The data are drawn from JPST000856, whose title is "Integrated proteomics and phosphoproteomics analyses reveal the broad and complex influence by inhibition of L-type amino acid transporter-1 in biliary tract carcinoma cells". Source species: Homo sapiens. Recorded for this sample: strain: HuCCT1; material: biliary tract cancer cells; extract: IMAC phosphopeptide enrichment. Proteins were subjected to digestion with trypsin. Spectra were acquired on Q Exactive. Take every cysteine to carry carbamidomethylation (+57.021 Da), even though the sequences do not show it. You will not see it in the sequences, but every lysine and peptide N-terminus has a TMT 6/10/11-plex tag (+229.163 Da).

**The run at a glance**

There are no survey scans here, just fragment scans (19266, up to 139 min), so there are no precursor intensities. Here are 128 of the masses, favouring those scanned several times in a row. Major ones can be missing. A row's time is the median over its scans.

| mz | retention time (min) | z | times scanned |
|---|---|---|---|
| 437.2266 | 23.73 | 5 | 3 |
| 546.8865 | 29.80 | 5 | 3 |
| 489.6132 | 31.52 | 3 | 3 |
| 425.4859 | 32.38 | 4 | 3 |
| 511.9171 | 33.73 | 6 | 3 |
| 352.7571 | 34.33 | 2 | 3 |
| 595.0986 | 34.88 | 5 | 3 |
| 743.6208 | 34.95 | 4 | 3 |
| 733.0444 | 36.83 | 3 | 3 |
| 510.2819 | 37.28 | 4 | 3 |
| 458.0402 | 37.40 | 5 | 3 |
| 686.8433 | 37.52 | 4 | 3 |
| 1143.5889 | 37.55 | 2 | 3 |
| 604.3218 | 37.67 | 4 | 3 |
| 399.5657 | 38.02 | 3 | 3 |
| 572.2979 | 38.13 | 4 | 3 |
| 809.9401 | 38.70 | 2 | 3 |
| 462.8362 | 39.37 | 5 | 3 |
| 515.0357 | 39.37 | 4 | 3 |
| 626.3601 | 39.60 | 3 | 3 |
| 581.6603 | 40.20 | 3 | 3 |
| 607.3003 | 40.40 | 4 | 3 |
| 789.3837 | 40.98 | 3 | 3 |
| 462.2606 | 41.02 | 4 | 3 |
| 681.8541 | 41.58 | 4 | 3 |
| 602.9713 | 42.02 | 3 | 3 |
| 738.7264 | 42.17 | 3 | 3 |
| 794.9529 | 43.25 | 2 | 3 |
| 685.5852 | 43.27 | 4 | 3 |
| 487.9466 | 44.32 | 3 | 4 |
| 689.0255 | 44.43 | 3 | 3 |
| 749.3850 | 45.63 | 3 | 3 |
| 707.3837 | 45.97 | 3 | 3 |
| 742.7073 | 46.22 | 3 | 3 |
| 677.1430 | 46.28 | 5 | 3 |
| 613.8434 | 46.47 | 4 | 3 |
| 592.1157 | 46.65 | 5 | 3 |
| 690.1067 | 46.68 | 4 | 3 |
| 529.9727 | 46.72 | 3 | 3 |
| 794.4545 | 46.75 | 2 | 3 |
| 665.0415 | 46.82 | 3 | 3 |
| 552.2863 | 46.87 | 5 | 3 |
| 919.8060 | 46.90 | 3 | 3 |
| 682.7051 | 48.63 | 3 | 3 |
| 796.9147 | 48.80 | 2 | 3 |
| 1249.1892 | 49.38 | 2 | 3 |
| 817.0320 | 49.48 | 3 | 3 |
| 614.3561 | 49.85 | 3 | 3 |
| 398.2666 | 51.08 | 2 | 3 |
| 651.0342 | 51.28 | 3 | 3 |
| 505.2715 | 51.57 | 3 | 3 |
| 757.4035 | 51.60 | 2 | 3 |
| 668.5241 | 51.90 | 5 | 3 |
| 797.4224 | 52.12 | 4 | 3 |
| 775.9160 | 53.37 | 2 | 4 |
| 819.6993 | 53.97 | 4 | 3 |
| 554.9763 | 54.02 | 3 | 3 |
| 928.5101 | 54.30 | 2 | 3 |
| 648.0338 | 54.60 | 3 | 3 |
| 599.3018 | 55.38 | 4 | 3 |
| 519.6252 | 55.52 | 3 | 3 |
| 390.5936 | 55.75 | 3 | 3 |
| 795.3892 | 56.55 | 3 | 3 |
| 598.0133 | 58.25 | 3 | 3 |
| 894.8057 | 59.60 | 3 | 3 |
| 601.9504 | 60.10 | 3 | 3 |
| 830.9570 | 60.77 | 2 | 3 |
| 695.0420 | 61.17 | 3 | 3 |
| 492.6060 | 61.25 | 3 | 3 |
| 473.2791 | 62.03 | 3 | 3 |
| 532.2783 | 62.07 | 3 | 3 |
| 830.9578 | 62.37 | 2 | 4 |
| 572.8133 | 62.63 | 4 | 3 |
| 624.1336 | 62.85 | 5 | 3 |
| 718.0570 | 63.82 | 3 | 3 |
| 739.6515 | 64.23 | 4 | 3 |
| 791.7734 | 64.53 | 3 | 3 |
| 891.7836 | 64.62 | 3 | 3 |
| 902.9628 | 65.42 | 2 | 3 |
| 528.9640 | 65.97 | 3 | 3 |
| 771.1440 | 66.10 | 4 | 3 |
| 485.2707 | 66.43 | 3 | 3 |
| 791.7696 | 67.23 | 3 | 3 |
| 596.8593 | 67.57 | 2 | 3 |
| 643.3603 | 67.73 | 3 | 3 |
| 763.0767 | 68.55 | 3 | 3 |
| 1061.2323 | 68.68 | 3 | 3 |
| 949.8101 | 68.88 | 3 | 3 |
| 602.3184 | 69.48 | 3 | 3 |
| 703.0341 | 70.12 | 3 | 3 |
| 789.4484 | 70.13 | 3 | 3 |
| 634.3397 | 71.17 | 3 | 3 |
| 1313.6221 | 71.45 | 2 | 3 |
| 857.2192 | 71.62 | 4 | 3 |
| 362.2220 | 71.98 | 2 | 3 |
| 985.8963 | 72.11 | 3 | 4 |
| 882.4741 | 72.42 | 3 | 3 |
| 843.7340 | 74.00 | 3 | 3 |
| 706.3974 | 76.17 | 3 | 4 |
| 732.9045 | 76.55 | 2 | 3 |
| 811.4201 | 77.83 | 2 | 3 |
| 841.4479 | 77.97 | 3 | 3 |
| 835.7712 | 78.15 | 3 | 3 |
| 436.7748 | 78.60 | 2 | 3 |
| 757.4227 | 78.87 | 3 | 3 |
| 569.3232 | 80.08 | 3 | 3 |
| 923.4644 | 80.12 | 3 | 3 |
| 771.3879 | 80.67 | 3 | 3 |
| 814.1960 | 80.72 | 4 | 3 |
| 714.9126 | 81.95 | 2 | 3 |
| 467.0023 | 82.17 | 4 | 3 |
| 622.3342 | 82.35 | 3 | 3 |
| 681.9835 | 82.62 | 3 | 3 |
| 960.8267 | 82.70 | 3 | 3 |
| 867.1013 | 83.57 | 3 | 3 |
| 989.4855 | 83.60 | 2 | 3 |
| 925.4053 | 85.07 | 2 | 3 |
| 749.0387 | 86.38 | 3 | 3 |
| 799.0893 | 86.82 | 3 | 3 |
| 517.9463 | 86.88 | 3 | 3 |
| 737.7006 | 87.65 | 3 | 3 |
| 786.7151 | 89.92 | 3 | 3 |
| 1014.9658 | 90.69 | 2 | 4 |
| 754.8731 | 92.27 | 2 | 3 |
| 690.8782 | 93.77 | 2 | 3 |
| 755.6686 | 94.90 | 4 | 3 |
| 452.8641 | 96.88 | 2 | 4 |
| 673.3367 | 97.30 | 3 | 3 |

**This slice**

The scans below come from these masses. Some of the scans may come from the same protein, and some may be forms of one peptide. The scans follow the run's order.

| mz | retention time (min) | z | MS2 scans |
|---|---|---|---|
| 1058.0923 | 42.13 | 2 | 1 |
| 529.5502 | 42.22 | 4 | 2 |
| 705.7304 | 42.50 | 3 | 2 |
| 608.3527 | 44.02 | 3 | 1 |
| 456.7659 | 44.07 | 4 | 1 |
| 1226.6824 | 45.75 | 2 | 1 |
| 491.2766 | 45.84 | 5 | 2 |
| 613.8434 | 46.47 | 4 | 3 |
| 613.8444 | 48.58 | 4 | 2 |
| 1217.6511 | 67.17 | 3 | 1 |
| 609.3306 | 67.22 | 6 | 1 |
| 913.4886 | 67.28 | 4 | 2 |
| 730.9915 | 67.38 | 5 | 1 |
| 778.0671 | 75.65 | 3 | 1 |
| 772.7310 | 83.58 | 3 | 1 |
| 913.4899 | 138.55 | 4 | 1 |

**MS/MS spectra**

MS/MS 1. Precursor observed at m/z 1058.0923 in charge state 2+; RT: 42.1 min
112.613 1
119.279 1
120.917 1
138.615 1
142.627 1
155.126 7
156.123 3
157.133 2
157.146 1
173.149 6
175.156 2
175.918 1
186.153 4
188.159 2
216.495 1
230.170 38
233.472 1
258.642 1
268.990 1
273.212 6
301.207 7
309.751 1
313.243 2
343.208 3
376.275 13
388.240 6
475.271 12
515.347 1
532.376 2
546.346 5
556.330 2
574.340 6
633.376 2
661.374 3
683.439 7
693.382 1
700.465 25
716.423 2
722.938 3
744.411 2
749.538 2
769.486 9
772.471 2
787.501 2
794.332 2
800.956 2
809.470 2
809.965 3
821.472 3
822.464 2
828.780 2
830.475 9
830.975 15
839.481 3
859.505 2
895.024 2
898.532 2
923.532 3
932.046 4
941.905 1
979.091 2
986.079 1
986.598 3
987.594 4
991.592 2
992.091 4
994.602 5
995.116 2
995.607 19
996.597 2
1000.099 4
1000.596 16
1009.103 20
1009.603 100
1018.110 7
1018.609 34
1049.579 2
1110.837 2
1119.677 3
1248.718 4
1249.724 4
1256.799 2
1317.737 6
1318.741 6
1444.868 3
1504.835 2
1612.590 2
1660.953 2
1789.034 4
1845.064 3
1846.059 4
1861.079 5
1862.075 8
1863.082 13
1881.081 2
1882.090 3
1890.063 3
Peptide: ASSVSTKES[Phospho]PARK
Chance of being right: 99%
Peak assignments:
mz,ion
230.170,cleaved tag
700.465,y4
1009.103,precursor-H3PO4^2+
376.275,y1
475.271,b3
769.486,y5-H3PO4
301.207,b1
683.439,y4-NH3
1318.741,b9-H3PO4 13C
574.340,b4
1317.737,b9-H3PO4
273.212,a1
388.240,b2
546.346,a4
1249.724,b8 13C
1248.718,b8
661.374,b5
1119.677,b7
821.472,b12-H3PO4^2+
556.330,b4-H2O
898.532,y6-H3PO4
633.376,a5
744.411,b6-H2O
532.376,y2
1049.579,precursor-NH3^2+
515.347,y2-NH3

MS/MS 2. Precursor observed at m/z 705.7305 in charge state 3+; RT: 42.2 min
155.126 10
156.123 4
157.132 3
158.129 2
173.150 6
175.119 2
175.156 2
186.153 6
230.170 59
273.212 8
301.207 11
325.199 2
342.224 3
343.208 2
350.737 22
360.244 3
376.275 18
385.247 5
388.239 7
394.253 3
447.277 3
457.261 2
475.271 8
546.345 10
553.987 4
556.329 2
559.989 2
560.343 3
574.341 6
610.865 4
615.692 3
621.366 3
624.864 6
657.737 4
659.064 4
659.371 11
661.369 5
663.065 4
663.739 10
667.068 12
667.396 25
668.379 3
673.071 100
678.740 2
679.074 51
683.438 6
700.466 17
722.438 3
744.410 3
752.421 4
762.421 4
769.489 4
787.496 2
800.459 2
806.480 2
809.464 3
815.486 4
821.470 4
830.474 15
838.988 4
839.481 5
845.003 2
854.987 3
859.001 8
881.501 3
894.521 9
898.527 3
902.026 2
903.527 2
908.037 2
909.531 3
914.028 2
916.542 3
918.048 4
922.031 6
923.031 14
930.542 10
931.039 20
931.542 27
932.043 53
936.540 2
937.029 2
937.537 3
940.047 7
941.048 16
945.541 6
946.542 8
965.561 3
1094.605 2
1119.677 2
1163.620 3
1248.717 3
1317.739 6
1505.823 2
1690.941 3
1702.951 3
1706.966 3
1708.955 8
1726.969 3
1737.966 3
The same neutral mass as scan 1, in a different charge state and at about the same time. The peaks in common include that scan's b2, b3, b4, b5, b7, b8, y1 and y4.
Peptide: ASSVSTKES[Phospho]PARK
Chance of being right: 99%
Peak assignments:
mz,ion
673.071,precursor-H3PO4^3+
230.170,cleaved tag
350.737,y4^2+
376.275,y1
700.466,y4
659.371,b9-H3PO4^2+
301.207,b1
546.345,a4
475.271,b3
859.001,y12-H3PO4^2+
273.212,a1
388.239,b2
574.341,b4
1317.739,b9-H3PO4
683.438,y4-NH3
624.864,b8^2+
661.369,b5
385.247,y5-H3PO4^2+
821.470,b12-H3PO4^2+
762.421,b6
769.489,y5-H3PO4
815.486,y11-H3PO4^2+
1248.717,b8
668.379,y7-H2O^2+
560.343,b7^2+
744.410,b6-H2O
447.277,a3
898.527,y6-H3PO4
342.224,y4-NH3^2+
360.244,a2
722.438,y9-H3PO4^2+
1119.677,b7
457.261,b3-H2O
556.329,b4-H2O
325.199,internal PAR

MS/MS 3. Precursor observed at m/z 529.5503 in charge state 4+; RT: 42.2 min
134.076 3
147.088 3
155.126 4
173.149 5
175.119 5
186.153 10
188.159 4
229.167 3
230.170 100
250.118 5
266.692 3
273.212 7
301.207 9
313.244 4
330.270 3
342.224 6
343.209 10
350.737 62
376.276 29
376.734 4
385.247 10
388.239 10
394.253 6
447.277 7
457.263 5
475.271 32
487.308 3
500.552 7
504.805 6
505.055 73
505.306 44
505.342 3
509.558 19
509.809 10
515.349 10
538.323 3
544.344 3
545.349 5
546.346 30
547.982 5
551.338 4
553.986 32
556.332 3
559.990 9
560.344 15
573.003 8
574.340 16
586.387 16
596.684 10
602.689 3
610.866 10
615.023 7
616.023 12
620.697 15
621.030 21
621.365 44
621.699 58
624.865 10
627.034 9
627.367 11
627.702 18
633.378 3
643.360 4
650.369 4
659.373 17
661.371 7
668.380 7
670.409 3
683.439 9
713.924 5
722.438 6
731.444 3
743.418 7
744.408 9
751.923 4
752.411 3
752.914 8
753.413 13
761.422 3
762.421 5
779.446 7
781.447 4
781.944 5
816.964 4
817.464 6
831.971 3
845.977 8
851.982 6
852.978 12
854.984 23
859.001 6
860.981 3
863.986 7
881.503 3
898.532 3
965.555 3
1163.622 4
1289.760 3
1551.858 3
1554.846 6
The same neutral mass as scan 1, in a different charge state and at about the same time. Recurring here: scan 1's b1, b2, b3, b4, b5 and y1.
Peptide: ASSVSTKES[Phospho]PARK
Chance of being right: 99%
Peak assignments:
mz,ion
230.170,cleaved tag
505.055,precursor-H3PO4^4+
350.737,y4^2+
505.306,precursor-H3PO4^4+ 13C
475.271,b3
546.346,a4
376.276,y1
659.373,b9-H3PO4^2+
586.387,y3-NH3
574.340,b4
560.344,b7^2+
385.247,y5-H3PO4^2+
624.865,b8^2+
388.239,b2
515.349,y2-NH3
301.207,b1
744.408,b6-H2O
683.439,y4-NH3
661.371,b5
447.277,a3
743.418,b11-H3PO4^2+
273.212,a1
668.380,y7-H2O^2+
342.224,y4-NH3^2+
722.438,y9-H3PO4^2+
859.001,y12-H3PO4^2+
457.263,b3-H2O
762.421,b6
643.360,b5-H2O
551.338,b7-H2O^2+
556.332,b4-H2O
266.692,y2^2+
898.532,y6-H3PO4
633.378,a5

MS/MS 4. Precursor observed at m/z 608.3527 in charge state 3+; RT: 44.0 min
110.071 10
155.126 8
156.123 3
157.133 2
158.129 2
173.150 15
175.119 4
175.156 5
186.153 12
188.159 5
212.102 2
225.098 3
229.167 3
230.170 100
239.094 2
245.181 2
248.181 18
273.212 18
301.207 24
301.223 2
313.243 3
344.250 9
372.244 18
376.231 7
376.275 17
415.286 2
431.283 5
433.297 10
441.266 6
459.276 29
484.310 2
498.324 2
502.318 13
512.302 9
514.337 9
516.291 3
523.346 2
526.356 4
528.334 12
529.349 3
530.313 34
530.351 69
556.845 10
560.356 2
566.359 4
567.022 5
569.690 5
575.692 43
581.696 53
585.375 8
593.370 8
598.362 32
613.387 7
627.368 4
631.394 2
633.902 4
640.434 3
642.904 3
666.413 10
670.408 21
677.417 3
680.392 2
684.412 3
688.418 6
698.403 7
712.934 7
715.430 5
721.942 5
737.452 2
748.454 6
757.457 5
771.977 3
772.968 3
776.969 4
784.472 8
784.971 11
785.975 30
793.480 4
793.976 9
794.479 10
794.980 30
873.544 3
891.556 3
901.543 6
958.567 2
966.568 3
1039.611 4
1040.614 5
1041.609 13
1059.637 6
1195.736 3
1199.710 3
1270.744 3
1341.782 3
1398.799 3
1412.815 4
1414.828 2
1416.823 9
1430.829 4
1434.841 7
Peptide: AASAPAKGT[Phospho]PGK
Chance of being right: 99%
Peak assignments:
mz,ion
230.170,cleaved tag
530.351,y3
575.692,precursor-H3PO4^3+
530.313,b4
598.362,b9-H3PO4^2+
459.276,b3
301.207,b1
670.408,y5-H3PO4
372.244,b2
273.212,a1
376.275,y1
502.318,a4
528.334,b7^2+
433.297,y2
556.845,b8^2+
514.337,y6-H3PO4^2+
344.250,a2
512.302,b4-H2O
698.403,b6
712.934,y11-H3PO4^2+
613.387,y4-H3PO4
441.266,b3-H2O
431.283,a3
633.902,y9-H3PO4^2+
627.368,b5
526.356,internal PAK
677.417,y10-H3PO4^2+
415.286,y2-H2O
680.392,b6-H2O

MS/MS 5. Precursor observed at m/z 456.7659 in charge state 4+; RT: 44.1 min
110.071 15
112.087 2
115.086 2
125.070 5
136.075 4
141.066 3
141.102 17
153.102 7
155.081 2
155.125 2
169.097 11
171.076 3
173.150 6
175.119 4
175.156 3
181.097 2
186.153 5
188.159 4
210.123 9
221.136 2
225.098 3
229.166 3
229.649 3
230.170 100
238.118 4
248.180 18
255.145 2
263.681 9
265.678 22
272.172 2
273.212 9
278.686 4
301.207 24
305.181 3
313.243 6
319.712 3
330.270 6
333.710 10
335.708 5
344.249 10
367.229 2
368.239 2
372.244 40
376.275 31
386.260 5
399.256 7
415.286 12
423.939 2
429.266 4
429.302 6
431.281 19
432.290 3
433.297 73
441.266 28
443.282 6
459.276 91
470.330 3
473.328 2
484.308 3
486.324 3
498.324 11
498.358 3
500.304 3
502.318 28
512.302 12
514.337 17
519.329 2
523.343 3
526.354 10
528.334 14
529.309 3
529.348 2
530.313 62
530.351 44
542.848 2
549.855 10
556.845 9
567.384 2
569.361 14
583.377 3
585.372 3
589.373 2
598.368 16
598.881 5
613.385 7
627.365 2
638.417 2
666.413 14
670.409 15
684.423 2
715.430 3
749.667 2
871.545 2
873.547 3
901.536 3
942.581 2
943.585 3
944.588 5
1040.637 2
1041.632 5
Peptide: AASAPAKGT[Phospho]PGK at M+1
Chance of being right: 99%
Peak assignments:
mz,ion
230.170,cleaved tag
459.276,b3
433.297,y2
530.313,b4
530.351,y3
372.244,b2
376.275,y1
502.318,a4
441.266,b3-H2O
301.207,b1
265.678,y3^2+
431.281,a3
141.102,internal AP-CO
514.337,y6-H3PO4^2+
598.368,b9-H3PO4^2+
670.409,y5-H3PO4
528.334,b7^2+
512.302,b4-H2O
415.286,y2-H2O
169.097,internal AP
526.354,internal PAK
549.855,y7-H3PO4^2+
344.249,a2
556.845,b8^2+
273.212,a1
613.385,y4-H3PO4
429.302,internal AK
335.708,y5-H3PO4^2+
583.377,internal PAKG
486.324,internal AKG
519.329,b7-H2O^2+
155.081,internal PG
627.365,b5

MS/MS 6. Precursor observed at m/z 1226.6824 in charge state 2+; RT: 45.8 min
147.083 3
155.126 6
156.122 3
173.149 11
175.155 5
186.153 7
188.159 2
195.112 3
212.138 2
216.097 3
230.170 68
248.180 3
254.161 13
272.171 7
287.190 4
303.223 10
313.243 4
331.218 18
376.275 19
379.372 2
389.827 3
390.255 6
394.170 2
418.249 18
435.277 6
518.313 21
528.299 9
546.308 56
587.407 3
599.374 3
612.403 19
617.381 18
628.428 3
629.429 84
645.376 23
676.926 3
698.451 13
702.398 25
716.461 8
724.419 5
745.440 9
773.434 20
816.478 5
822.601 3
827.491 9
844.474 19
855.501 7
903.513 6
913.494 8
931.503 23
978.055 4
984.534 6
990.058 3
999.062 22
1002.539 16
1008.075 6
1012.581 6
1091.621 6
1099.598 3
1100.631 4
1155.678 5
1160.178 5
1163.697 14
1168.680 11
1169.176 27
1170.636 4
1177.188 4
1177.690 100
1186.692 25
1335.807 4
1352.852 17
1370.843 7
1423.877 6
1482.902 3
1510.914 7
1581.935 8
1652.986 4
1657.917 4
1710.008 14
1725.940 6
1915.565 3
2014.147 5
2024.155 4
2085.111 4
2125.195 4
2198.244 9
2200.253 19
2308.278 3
Peptide: TSQVGAASAPAKES[Phospho]PRK
Chance of being right: 99%
Peak assignments:
mz,ion
1177.690,precursor-H3PO4^2+
629.429,y3
230.170,cleaved tag
546.308,b3
702.398,b5
645.376,b4
931.503,b8
518.313,a3
773.434,b6
612.403,y3-NH3
376.275,y1
844.474,b7
331.218,b1
418.249,b2
617.381,a4
1002.539,b9
1710.008,y13-H3PO4
698.451,y4-H3PO4
254.161,internal PR
303.223,a1
745.440,a6
827.491,y5-H3PO4
528.299,b3-H2O
913.494,b8-H2O
1581.935,y11-H3PO4
855.501,y13-H3PO4^2+
1510.914,y10-H3PO4
1725.940,b14-H3PO4
390.255,a2
903.513,a8
1423.877,y9-H3PO4
984.534,b9-H2O
1012.581,y16-H3PO4^2+
816.478,a7
2024.155,y16-H3PO4
1170.636,b11
1652.986,y12-H3PO4
990.058,b16-H3PO4^2+
1099.598,b10
676.926,y8-H3PO4^2+
216.097,internal SQ

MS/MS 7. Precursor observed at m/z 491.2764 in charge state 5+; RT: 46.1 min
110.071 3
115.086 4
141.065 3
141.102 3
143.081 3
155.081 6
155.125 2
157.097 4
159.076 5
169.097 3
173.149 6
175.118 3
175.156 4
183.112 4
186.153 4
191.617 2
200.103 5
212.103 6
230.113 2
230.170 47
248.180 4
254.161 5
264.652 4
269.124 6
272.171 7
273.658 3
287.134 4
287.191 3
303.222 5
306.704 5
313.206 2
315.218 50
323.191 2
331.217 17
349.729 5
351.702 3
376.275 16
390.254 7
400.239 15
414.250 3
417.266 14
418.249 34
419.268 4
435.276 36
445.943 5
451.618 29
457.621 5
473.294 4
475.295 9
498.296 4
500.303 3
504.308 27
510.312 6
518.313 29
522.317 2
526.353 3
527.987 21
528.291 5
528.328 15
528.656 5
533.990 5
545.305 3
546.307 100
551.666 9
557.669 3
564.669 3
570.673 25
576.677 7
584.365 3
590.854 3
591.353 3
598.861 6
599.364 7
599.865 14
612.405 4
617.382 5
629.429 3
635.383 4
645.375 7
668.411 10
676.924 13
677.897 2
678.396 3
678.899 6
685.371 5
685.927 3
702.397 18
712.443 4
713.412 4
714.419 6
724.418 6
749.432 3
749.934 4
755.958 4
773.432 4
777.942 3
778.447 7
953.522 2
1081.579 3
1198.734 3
The same neutral mass as scan 6, in a different charge state and at about the same time. Recurring here: that scan's b1, b2, b3, b4, b5, b6, y1 and y3.
Peptide: TSQVGAASAPAKES[Phospho]PRK
Chance of being right: 99%
Peak assignments:
mz,ion
546.307,b3
315.218,y3^2+
230.170,cleaved tag
418.249,b2
518.313,a3
702.397,b5
331.217,b1
376.275,y1
400.239,b2-H2O
676.924,y8-H3PO4^2+
390.254,a2
645.375,b4
212.103,internal AAS-H2O
349.729,y4-H3PO4^2+
617.382,a4
200.103,internal GAA
685.371,b5-NH3
159.076,internal AS
303.222,a1
306.704,y3-NH3^2+
254.161,internal PR
712.443,y9-H3PO4^2+
773.432,b6
612.405,y3-NH3
287.134,internal GAAS
157.097,internal VG
755.958,y10-H3PO4^2+
115.086,internal AA-CO
629.429,y3
141.102,internal AP-CO
169.097,internal AP
143.081,internal AA
1081.579,b10-H2O
141.065,internal AS-H2O
414.250,y5-H3PO4^2+
526.353,internal PAK
230.113,internal AAS

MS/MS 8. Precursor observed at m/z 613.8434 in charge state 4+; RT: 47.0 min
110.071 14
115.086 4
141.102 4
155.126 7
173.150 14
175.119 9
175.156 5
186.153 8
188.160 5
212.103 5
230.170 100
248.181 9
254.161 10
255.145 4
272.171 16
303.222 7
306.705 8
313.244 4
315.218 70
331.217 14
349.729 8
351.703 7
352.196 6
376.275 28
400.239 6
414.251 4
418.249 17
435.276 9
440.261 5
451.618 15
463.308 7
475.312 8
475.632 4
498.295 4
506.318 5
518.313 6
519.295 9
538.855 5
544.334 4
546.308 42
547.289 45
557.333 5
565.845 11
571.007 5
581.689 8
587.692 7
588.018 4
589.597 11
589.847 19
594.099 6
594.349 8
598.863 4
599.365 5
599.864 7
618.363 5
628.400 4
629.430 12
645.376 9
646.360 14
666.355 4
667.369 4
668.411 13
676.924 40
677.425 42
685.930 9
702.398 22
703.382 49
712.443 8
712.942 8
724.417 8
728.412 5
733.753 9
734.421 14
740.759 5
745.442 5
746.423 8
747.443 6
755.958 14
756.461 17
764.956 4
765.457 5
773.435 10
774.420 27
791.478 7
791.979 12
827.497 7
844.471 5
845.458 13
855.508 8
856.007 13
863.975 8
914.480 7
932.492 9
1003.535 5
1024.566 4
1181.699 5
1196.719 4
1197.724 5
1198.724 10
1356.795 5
Same neutral mass as scan 7, at another charge. Recurring here: that scan's b2, b3, b4, b5, b6, y1, y3 and y3^2+.
Peptide: TSQVGAASAPAKES[Phospho]PRK
Chance of being right: 99%
Peak assignments:
mz,ion
230.170,cleaved tag
315.218,y3^2+
677.425,y8-H3PO4^2+ 13C
546.308,b3
676.924,y8-H3PO4^2+
376.275,y1
702.398,b5
418.249,b2
756.461,y10-H3PO4^2+ 13C
331.217,b1
755.958,y10-H3PO4^2+
856.007,y13-H3PO4^2+ 13C
629.430,y3
791.979,y11-H3PO4^2+ 13C
773.435,b6
645.376,b4
306.705,y3-NH3^2+
855.508,y13-H3PO4^2+
349.729,y4-H3PO4^2+
712.942,y9-H3PO4^2+ 13C
712.443,y9-H3PO4^2+
827.497,y5-H3PO4
791.478,y11-H3PO4^2+
303.222,a1
914.480,b8-NH3
518.313,a3
400.239,b2-H2O
844.471,b7
745.442,a6
414.251,y5-H3PO4^2+
628.400,y7-H3PO4^2+

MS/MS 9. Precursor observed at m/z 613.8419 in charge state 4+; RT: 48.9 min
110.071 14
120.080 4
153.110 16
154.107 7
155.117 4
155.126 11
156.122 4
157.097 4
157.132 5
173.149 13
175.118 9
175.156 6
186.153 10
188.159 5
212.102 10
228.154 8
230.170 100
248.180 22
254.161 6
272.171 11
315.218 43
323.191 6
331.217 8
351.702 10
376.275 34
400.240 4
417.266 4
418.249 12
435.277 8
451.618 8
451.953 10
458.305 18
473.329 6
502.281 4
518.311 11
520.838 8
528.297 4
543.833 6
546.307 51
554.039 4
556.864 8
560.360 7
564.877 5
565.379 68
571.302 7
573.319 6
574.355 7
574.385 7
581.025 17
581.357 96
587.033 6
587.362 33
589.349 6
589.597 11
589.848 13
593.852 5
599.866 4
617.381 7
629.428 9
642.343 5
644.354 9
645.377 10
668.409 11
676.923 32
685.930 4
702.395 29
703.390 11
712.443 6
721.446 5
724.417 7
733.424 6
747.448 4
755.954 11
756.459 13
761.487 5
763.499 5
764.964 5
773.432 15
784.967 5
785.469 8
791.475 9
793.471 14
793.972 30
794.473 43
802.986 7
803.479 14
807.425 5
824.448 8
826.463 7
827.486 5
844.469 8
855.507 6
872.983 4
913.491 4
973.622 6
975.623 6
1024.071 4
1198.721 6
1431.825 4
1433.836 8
Same precursor as scan 8, but 2 min later. Recurring here: that scan's b3, b4, b5, b6, b7, y1, y3 and y3^2+.
Peptide: TSQVGAASAPAKES[Phospho]PRK
Chance of being right: 95%
Peak assignments:
mz,ion
230.170,cleaved tag
546.307,b3
315.218,y3^2+
376.275,y1
676.923,y8-H3PO4^2+
702.395,b5
773.432,b6
756.459,y10-H3PO4^2+ 13C
589.848,precursor-H3PO4^4+ 13C2
418.249,b2
589.597,precursor-H3PO4^4+ 13C
755.954,y10-H3PO4^2+
518.311,a3
645.377,b4
629.428,y3
791.475,y11-H3PO4^2+
844.469,b7
331.217,b1
826.463,b7-H2O
617.381,a4
712.443,y9-H3PO4^2+
855.507,y13-H3PO4^2+
589.349,precursor-H3PO4^4+
827.486,y5-H3PO4
913.491,b8-H2O
528.297,b3-H2O
400.240,b2-H2O

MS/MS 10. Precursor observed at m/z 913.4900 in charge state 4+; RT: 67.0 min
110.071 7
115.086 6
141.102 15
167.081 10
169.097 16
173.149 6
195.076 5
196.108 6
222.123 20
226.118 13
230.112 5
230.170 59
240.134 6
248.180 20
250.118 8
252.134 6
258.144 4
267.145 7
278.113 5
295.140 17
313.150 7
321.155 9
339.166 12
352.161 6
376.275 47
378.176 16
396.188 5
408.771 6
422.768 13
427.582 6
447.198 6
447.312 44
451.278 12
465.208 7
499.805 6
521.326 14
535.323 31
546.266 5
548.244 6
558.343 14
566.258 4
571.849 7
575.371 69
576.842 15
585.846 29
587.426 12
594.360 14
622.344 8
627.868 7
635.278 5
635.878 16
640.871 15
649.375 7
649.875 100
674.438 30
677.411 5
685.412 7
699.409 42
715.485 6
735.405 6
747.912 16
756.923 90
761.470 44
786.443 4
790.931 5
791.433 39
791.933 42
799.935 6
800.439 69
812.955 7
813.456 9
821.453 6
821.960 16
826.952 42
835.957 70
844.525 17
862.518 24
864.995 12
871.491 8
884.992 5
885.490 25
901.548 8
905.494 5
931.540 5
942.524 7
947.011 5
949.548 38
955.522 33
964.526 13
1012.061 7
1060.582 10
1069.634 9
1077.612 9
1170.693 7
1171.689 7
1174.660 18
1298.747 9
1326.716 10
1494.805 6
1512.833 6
Peptide: KQEGPATQVDSAVGTLPATS[Phospho]PQSTSVQAK
Chance of being right: 90%
Peak assignments:
mz,ion
649.875,b8^2+
756.923,b10^2+
835.957,b12^2+
800.439,b11^2+
575.371,y3
230.170,cleaved tag
376.275,y1
447.312,y2
761.470,y5
699.409,b9^2+
826.952,b12-H2O^2+
791.933,b11-H2O^2+ 13C
791.433,b11-H2O^2+
949.548,y7
955.522,b15-H2O^2+
535.323,b6^2+
674.438,y4
585.846,b7^2+
885.490,b13^2+
862.518,y6
1174.660,y9
295.140,internal PQS-H2O
844.525,b3
169.097,internal PA
747.912,b10-H2O^2+
640.871,b8-H2O^2+
141.102,internal PA-CO
576.842,b7-H2O^2+
558.343,y3-NH3
226.118,internal PQ
422.768,b3^2+
964.526,b15^2+
451.278,b4^2+
587.426,b1
1060.582,y8-NH3
1077.612,y8
1069.634,b6
1298.747,b8
813.456,y14-H3PO4^2+
622.344,y10-H3PO4^2+
901.548,b4
1171.689,b7 13C
313.150,internal PQS
1170.693,b7
1012.061,b16-H2O^2+
499.805,b5^2+
240.134,internal SAV-H2O
715.485,b2
1512.833,b10
905.494,b14-NH3^2+
931.540,y7-H2O
230.112,internal TQ
258.144,internal SAV

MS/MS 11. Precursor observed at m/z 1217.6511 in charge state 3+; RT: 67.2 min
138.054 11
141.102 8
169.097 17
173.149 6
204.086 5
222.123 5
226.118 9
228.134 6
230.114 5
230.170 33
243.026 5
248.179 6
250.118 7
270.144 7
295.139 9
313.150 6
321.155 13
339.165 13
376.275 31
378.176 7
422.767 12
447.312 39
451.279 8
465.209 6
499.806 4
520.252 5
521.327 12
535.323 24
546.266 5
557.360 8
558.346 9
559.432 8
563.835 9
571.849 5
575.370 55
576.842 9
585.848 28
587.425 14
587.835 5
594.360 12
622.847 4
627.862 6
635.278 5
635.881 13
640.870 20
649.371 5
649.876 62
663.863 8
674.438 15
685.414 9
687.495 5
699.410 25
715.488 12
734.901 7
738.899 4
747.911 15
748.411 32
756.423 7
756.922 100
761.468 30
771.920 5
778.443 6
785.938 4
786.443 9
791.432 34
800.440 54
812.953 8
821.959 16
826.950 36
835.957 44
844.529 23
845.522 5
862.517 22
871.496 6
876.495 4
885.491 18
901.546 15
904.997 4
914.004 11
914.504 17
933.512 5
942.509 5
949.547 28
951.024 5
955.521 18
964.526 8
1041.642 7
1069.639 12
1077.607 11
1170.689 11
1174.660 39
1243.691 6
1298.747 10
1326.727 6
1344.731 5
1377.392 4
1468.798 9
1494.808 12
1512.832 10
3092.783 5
The same neutral mass as scan 10, in a different charge state and at about the same time. Shared peaks include that scan's y2, y3, y4, y5, y6, y7, y8 and y9.
Peptide: KQEGPATQVDSAVGTLPATS[Phospho]PQSTSVQAK
Chance of being right: 95%
Peak assignments:
mz,ion
756.922,b10^2+
649.876,b8^2+
575.370,y3
800.440,b11^2+
835.957,b12^2+
447.312,y2
1174.660,y9
826.950,b12-H2O^2+
791.432,b11-H2O^2+
230.170,cleaved tag
748.411,b10-NH3^2+
376.275,y1
761.468,y5
949.547,y7
585.848,b7^2+
699.410,b9^2+
535.323,b6^2+
844.529,b3
862.517,y6
640.870,b8-H2O^2+
955.521,b15-H2O^2+
885.491,b13^2+
914.504,b14^2+ 13C
169.097,internal PA
747.911,b10-H2O^2+
674.438,y4
901.546,b4
587.425,b1
1069.639,b6
422.767,b3^2+
715.488,b2
914.004,b14^2+
1077.607,y8
1170.689,b7
1512.832,b10
1298.747,b8
558.346,y3-NH3
226.118,internal PQ
576.842,b7-H2O^2+
295.139,internal PQS-H2O
451.279,b4^2+
964.526,b15^2+
557.360,y3-H2O
141.102,internal PA-CO
559.432,a1
1041.642,a6
270.144,internal PAT
313.150,internal PQS
1243.691,y10-H3PO4
228.134,internal QV
587.835,y9^2+
230.114,internal TQ
1344.731,y11-H3PO4
687.495,a2
499.806,b5^2+
904.997,b14-H2O^2+
876.495,b13-H2O^2+

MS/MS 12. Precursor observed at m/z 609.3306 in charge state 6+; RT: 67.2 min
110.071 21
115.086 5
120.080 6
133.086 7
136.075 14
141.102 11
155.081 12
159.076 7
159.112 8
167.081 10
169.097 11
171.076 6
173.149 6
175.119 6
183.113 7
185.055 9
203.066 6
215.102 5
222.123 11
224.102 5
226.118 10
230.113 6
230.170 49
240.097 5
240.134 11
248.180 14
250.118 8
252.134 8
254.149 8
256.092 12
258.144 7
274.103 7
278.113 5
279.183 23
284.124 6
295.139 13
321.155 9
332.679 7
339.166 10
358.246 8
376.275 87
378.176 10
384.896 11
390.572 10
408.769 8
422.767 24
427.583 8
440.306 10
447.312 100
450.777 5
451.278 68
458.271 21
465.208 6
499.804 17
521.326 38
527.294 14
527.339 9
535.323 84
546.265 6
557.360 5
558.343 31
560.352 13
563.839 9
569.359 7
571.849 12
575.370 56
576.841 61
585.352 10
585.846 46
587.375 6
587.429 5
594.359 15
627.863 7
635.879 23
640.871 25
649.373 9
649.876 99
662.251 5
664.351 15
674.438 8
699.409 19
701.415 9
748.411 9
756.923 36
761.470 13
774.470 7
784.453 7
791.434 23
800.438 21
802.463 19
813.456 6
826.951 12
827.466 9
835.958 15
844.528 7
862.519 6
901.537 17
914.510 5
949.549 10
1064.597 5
The same neutral mass as scan 11, in a different charge state and at about the same time. Shared peaks include scan 11's b12^2+, y1, y2, y3, y4, y5, y6 and y7.
Peptide: KQEGPATQVDSAVGTLPATS[Phospho]PQSTSVQAK
Chance of being right: 65%
Could also be: KQEGPATQVDSAVGTLPAT[Phospho]SPQSTSVQAK (prob. 15%); KQEGPATQVDSAVGT[Phospho]LPATSPQSTSVQAK (prob. 10%)
Peak assignments (top candidate):
mz,ion
447.312,y2
649.876,b8^2+
376.275,y1
535.323,b6^2+
451.278,b4^2+
576.841,b7-H2O^2+
575.370,y3
230.170,cleaved tag
585.846,b7^2+
756.923,b10^2+
558.343,y3-NH3
640.871,b8-H2O^2+
422.767,b3^2+
791.434,b11-H2O^2+
800.438,b11^2+
699.409,b9^2+
499.804,b5^2+
835.958,b12^2+
761.470,y5
826.951,b12-H2O^2+
155.081,internal GP
256.092,internal DSA-H2O
169.097,internal PA
141.102,internal PA-CO
240.134,internal SAV-H2O
949.549,y7
226.118,internal PQ
748.411,b10-NH3^2+
185.055,internal DS-H2O
674.438,y4
358.246,b2^2+
159.076,internal SA
274.103,internal DSA
258.144,internal SAV
844.528,b3
284.124,internal EGP
862.519,y6
230.113,internal TQ
813.456,y14-H3PO4^2+
203.066,internal DS
662.251,internal PATS[Phospho]PQ
557.360,y3-H2O
215.102,internal VD
587.429,b1

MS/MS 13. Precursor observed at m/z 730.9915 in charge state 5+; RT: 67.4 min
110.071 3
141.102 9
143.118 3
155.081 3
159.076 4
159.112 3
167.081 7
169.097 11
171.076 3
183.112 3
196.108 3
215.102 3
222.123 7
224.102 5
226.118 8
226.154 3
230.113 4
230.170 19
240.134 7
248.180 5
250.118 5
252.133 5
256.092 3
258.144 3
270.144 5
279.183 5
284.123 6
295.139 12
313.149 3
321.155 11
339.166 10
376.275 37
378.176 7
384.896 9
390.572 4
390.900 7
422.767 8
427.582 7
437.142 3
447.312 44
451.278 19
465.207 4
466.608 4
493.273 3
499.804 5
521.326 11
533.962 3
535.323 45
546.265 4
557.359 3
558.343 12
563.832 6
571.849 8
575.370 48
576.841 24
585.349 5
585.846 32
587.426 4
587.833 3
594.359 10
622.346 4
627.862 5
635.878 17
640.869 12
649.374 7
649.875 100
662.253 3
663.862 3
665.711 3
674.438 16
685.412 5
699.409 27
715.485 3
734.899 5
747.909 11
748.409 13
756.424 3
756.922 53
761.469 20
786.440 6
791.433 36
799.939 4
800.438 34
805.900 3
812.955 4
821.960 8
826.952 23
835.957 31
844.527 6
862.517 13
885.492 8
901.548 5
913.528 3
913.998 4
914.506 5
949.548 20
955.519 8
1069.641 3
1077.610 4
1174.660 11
The same neutral mass as scan 10, in a different charge state and at about the same time. Recurring here: that scan's y2, y3, y4, y5, y6, y7, y8 and y9.
Peptide: KQEGPATQVDSAVGTLPATS[Phospho]PQSTSVQAK
Chance of being right: 80%
Could also be: KQEGPATQVDSAVGT[Phospho]LPATSPQSTSVQAK (prob. 15%); KQEGPATQVDSAVGTLPAT[Phospho]SPQSTSVQAK (prob. 5%)
Peak assignments (top candidate):
mz,ion
649.875,b8^2+
756.922,b10^2+
575.370,y3
535.323,b6^2+
447.312,y2
376.275,y1
791.433,b11-H2O^2+
800.438,b11^2+
585.846,b7^2+
835.957,b12^2+
699.409,b9^2+
576.841,b7-H2O^2+
826.952,b12-H2O^2+
949.548,y7
761.469,y5
230.170,cleaved tag
451.278,b4^2+
674.438,y4
748.409,b10-NH3^2+
862.517,y6
640.869,b8-H2O^2+
295.139,internal PQS-H2O
558.343,y3-NH3
1174.660,y9
169.097,internal PA
141.102,internal PA-CO
955.519,b15-H2O^2+
226.118,internal PQ
422.767,b3^2+
885.492,b13^2+
240.134,internal SAV-H2O
844.527,b3
284.123,internal EGP
914.506,b14^2+ 13C
499.804,b5^2+
252.133,internal PAT-H2O
901.548,b4
270.144,internal PAT
159.076,internal SA
230.113,internal TQ
913.998,b14^2+
587.426,b1
622.346,y10-H3PO4^2+
1077.610,y8
1069.641,b6
557.359,y3-H2O
587.833,y9^2+
715.485,b2
805.900,y13^2+
215.102,internal VD
258.144,internal SAV
313.149,internal PQS
437.142,internal PATS[Phospho]
155.081,internal GP
662.253,internal PATS[Phospho]PQ

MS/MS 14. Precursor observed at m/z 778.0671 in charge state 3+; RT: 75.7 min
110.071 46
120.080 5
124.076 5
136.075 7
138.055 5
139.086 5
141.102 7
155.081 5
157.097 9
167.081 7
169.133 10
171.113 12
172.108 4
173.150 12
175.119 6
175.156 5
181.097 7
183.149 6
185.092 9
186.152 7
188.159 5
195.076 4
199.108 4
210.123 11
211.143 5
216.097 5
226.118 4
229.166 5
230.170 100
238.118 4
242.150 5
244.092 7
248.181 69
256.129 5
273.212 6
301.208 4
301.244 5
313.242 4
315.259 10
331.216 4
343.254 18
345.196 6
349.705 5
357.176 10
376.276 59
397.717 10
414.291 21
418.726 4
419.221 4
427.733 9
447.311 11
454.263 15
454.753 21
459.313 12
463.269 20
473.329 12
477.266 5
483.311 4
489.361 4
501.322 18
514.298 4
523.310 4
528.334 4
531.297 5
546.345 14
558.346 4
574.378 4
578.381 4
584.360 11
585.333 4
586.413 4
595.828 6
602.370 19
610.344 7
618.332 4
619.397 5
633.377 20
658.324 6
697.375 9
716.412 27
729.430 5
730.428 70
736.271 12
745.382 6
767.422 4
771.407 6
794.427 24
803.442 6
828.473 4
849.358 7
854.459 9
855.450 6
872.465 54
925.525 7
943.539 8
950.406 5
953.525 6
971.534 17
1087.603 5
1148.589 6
Peptide: LASTNSS[Phospho]VLGADLPSSM[Oxidation]K
Chance of being right: 90%
Could also be: LASTNS[Phospho]SVLGADLPSSM[Oxidation]K (prob. 10%)
Peak assignments (top candidate):
mz,ion
230.170,cleaved tag
730.428,y5-CH4SO
376.276,y1
872.465,b7-H3PO4
716.412,b5
794.427,y5
414.291,b2
633.377,y4-CH4SO
602.370,b4
501.322,b3
343.254,b1
971.534,b8-H3PO4
454.263,y6^2+
546.345,y3-CH4SO
459.313,y2-CH4SO
473.329,a3
584.360,b4-H2O
397.717,y5^2+
357.176,internal LGAD
315.259,a1
697.375,y4
244.092,internal GAD
610.344,y3
803.442,b6
242.150,internal LGA
483.311,b3-H2O
574.378,a4
523.310,y2

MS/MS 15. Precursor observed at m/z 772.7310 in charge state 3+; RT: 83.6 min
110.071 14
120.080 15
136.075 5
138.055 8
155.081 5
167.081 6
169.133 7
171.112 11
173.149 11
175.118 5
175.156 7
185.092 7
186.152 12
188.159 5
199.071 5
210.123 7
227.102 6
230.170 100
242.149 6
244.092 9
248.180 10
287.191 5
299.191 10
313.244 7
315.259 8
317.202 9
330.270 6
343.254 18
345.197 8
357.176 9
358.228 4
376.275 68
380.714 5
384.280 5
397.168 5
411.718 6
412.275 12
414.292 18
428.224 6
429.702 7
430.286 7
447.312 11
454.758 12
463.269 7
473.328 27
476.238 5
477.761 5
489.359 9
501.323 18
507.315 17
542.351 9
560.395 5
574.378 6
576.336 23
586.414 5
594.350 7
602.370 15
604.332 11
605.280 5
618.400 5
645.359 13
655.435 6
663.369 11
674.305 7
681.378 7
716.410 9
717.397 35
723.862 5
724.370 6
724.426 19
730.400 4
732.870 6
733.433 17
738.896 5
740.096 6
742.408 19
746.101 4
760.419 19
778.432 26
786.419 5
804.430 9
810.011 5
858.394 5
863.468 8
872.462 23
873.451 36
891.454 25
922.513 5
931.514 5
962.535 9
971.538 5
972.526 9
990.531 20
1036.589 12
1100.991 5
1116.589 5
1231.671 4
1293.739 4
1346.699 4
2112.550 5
Peptide: LASTNSSVLGADLPSS[Phospho]MK
Chance of being right: 50%
Could also be: LASTNSSVLGADLPS[Phospho]SMK (prob. 35%)
Peak assignments (top candidate):
mz,ion
230.170,cleaved tag
376.275,y1
873.451,b7-NH3
473.328,a3
872.462,b7-H2O
576.336,y3-H3PO4
760.419,y5-H3PO4
414.292,b2
343.254,b1
501.323,b3
507.315,y2
602.370,b4
663.369,y4-H3PO4
244.092,internal GAD
716.410,b5
357.176,internal LGAD
972.526,b8-NH3
315.259,a1
429.702,y5^2+
242.149,internal LGA
574.378,a4
1116.589,y9-H3PO4
380.714,y5-H3PO4^2+
858.394,y5
971.538,b8-H2O
786.419,b6-NH3

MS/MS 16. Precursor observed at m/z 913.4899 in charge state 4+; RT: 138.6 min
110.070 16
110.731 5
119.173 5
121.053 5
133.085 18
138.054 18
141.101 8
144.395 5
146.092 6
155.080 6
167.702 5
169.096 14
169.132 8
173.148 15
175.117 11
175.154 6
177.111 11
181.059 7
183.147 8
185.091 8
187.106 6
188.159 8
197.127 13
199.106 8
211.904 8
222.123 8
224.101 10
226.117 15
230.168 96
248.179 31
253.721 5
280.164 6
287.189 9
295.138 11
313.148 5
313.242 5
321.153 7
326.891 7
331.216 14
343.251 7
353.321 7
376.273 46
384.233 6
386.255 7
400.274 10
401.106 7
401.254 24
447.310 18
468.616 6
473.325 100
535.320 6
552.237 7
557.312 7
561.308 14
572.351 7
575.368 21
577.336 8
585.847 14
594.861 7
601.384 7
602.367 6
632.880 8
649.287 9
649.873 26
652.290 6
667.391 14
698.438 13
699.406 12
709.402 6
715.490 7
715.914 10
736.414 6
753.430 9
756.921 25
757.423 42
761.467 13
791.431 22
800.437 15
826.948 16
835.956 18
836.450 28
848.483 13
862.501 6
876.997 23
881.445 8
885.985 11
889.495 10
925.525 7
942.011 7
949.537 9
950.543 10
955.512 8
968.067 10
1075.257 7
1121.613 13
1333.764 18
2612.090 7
Peptide: KQEGPATQVDSAVGT[Phospho]LPATSPQSTSVQAK
Chance of being right: 45%
Could also be: KQEGPATQVDSAVGTLPATS[Phospho]PQSTSVQAK (prob. 25%); KQEGPATQVDS[Phospho]AVGTLPATSPQSTSVQAK (prob. 20%); KQEGPATQVDSAVGTLPAT[Phospho]SPQSTSVQAK (prob. 5%)
Peak assignments (top candidate):
mz,ion
230.168,cleaved tag
376.273,y1
757.423,b10^2+ 13C
836.450,b12^2+ 13C
649.873,b8^2+
756.921,b10^2+
791.431,b11-H2O^2+
575.368,y3
447.310,y2
835.956,b12^2+
826.948,b12-H2O^2+
800.437,b11^2+
226.117,internal GPA
585.847,b7^2+
761.467,y5
699.406,b9^2+
295.138,internal SPQ-H2O
950.543,y7 13C
949.537,y7
577.336,b7-NH3^2+
955.512,b15-H3PO4^2+
942.011,y17-H3PO4^2+
535.320,b6^2+
313.148,internal SPQ

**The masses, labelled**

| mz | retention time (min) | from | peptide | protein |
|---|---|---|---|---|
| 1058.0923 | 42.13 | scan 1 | ASSVSTKES[Phospho]PARK | TCOF1 |
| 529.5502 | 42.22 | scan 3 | ASSVSTKES[Phospho]PARK | TCOF1 |
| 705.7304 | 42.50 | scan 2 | ASSVSTKES[Phospho]PARK | TCOF1 |
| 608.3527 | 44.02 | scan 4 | AASAPAKGT[Phospho]PGK | TCOF1 |
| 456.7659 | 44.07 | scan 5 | AASAPAKGT[Phospho]PGK at M+1 | TCOF1 |
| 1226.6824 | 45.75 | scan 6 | TSQVGAASAPAKES[Phospho]PRK | TCOF1 |
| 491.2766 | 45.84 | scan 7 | TSQVGAASAPAKES[Phospho]PRK | TCOF1 |
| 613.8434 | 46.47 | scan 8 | TSQVGAASAPAKES[Phospho]PRK | TCOF1 |
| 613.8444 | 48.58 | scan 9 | TSQVGAASAPAKES[Phospho]PRK | TCOF1 |
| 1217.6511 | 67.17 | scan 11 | KQEGPATQVDSAVGTLPATS[Phospho]PQSTSVQAK | a variant or close relative of TCOF1 |
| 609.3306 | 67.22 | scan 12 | KQEGPATQVDSAVGTLPATS[Phospho]PQSTSVQAK (site uncertain) | a variant or close relative of TCOF1 |
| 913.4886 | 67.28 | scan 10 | KQEGPATQVDSAVGTLPATS[Phospho]PQSTSVQAK | a variant or close relative of TCOF1 |
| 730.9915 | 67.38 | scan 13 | KQEGPATQVDSAVGTLPATS[Phospho]PQSTSVQAK (site uncertain) | a variant or close relative of TCOF1 |
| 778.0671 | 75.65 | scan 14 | LASTNSS[Phospho]VLGADLPSSM[Oxidation]K (site uncertain) | TCOF1 |
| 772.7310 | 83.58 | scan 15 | LASTNSSVLGADLPSS[Phospho]MK (site uncertain) | TCOF1 |
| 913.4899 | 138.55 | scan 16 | KQEGPATQVDSAVGT[Phospho]LPATSPQSTSVQAK (site uncertain) | a variant or close relative of TCOF1 |

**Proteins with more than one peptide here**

- Scans 1, 2, 3, 4, 5, 6, 7, 8, 9, 10, 11, 12, 13, 14, 15 and 16: 5 peptides of Treacle protein (TCOF1, Q13428) or of its close relatives.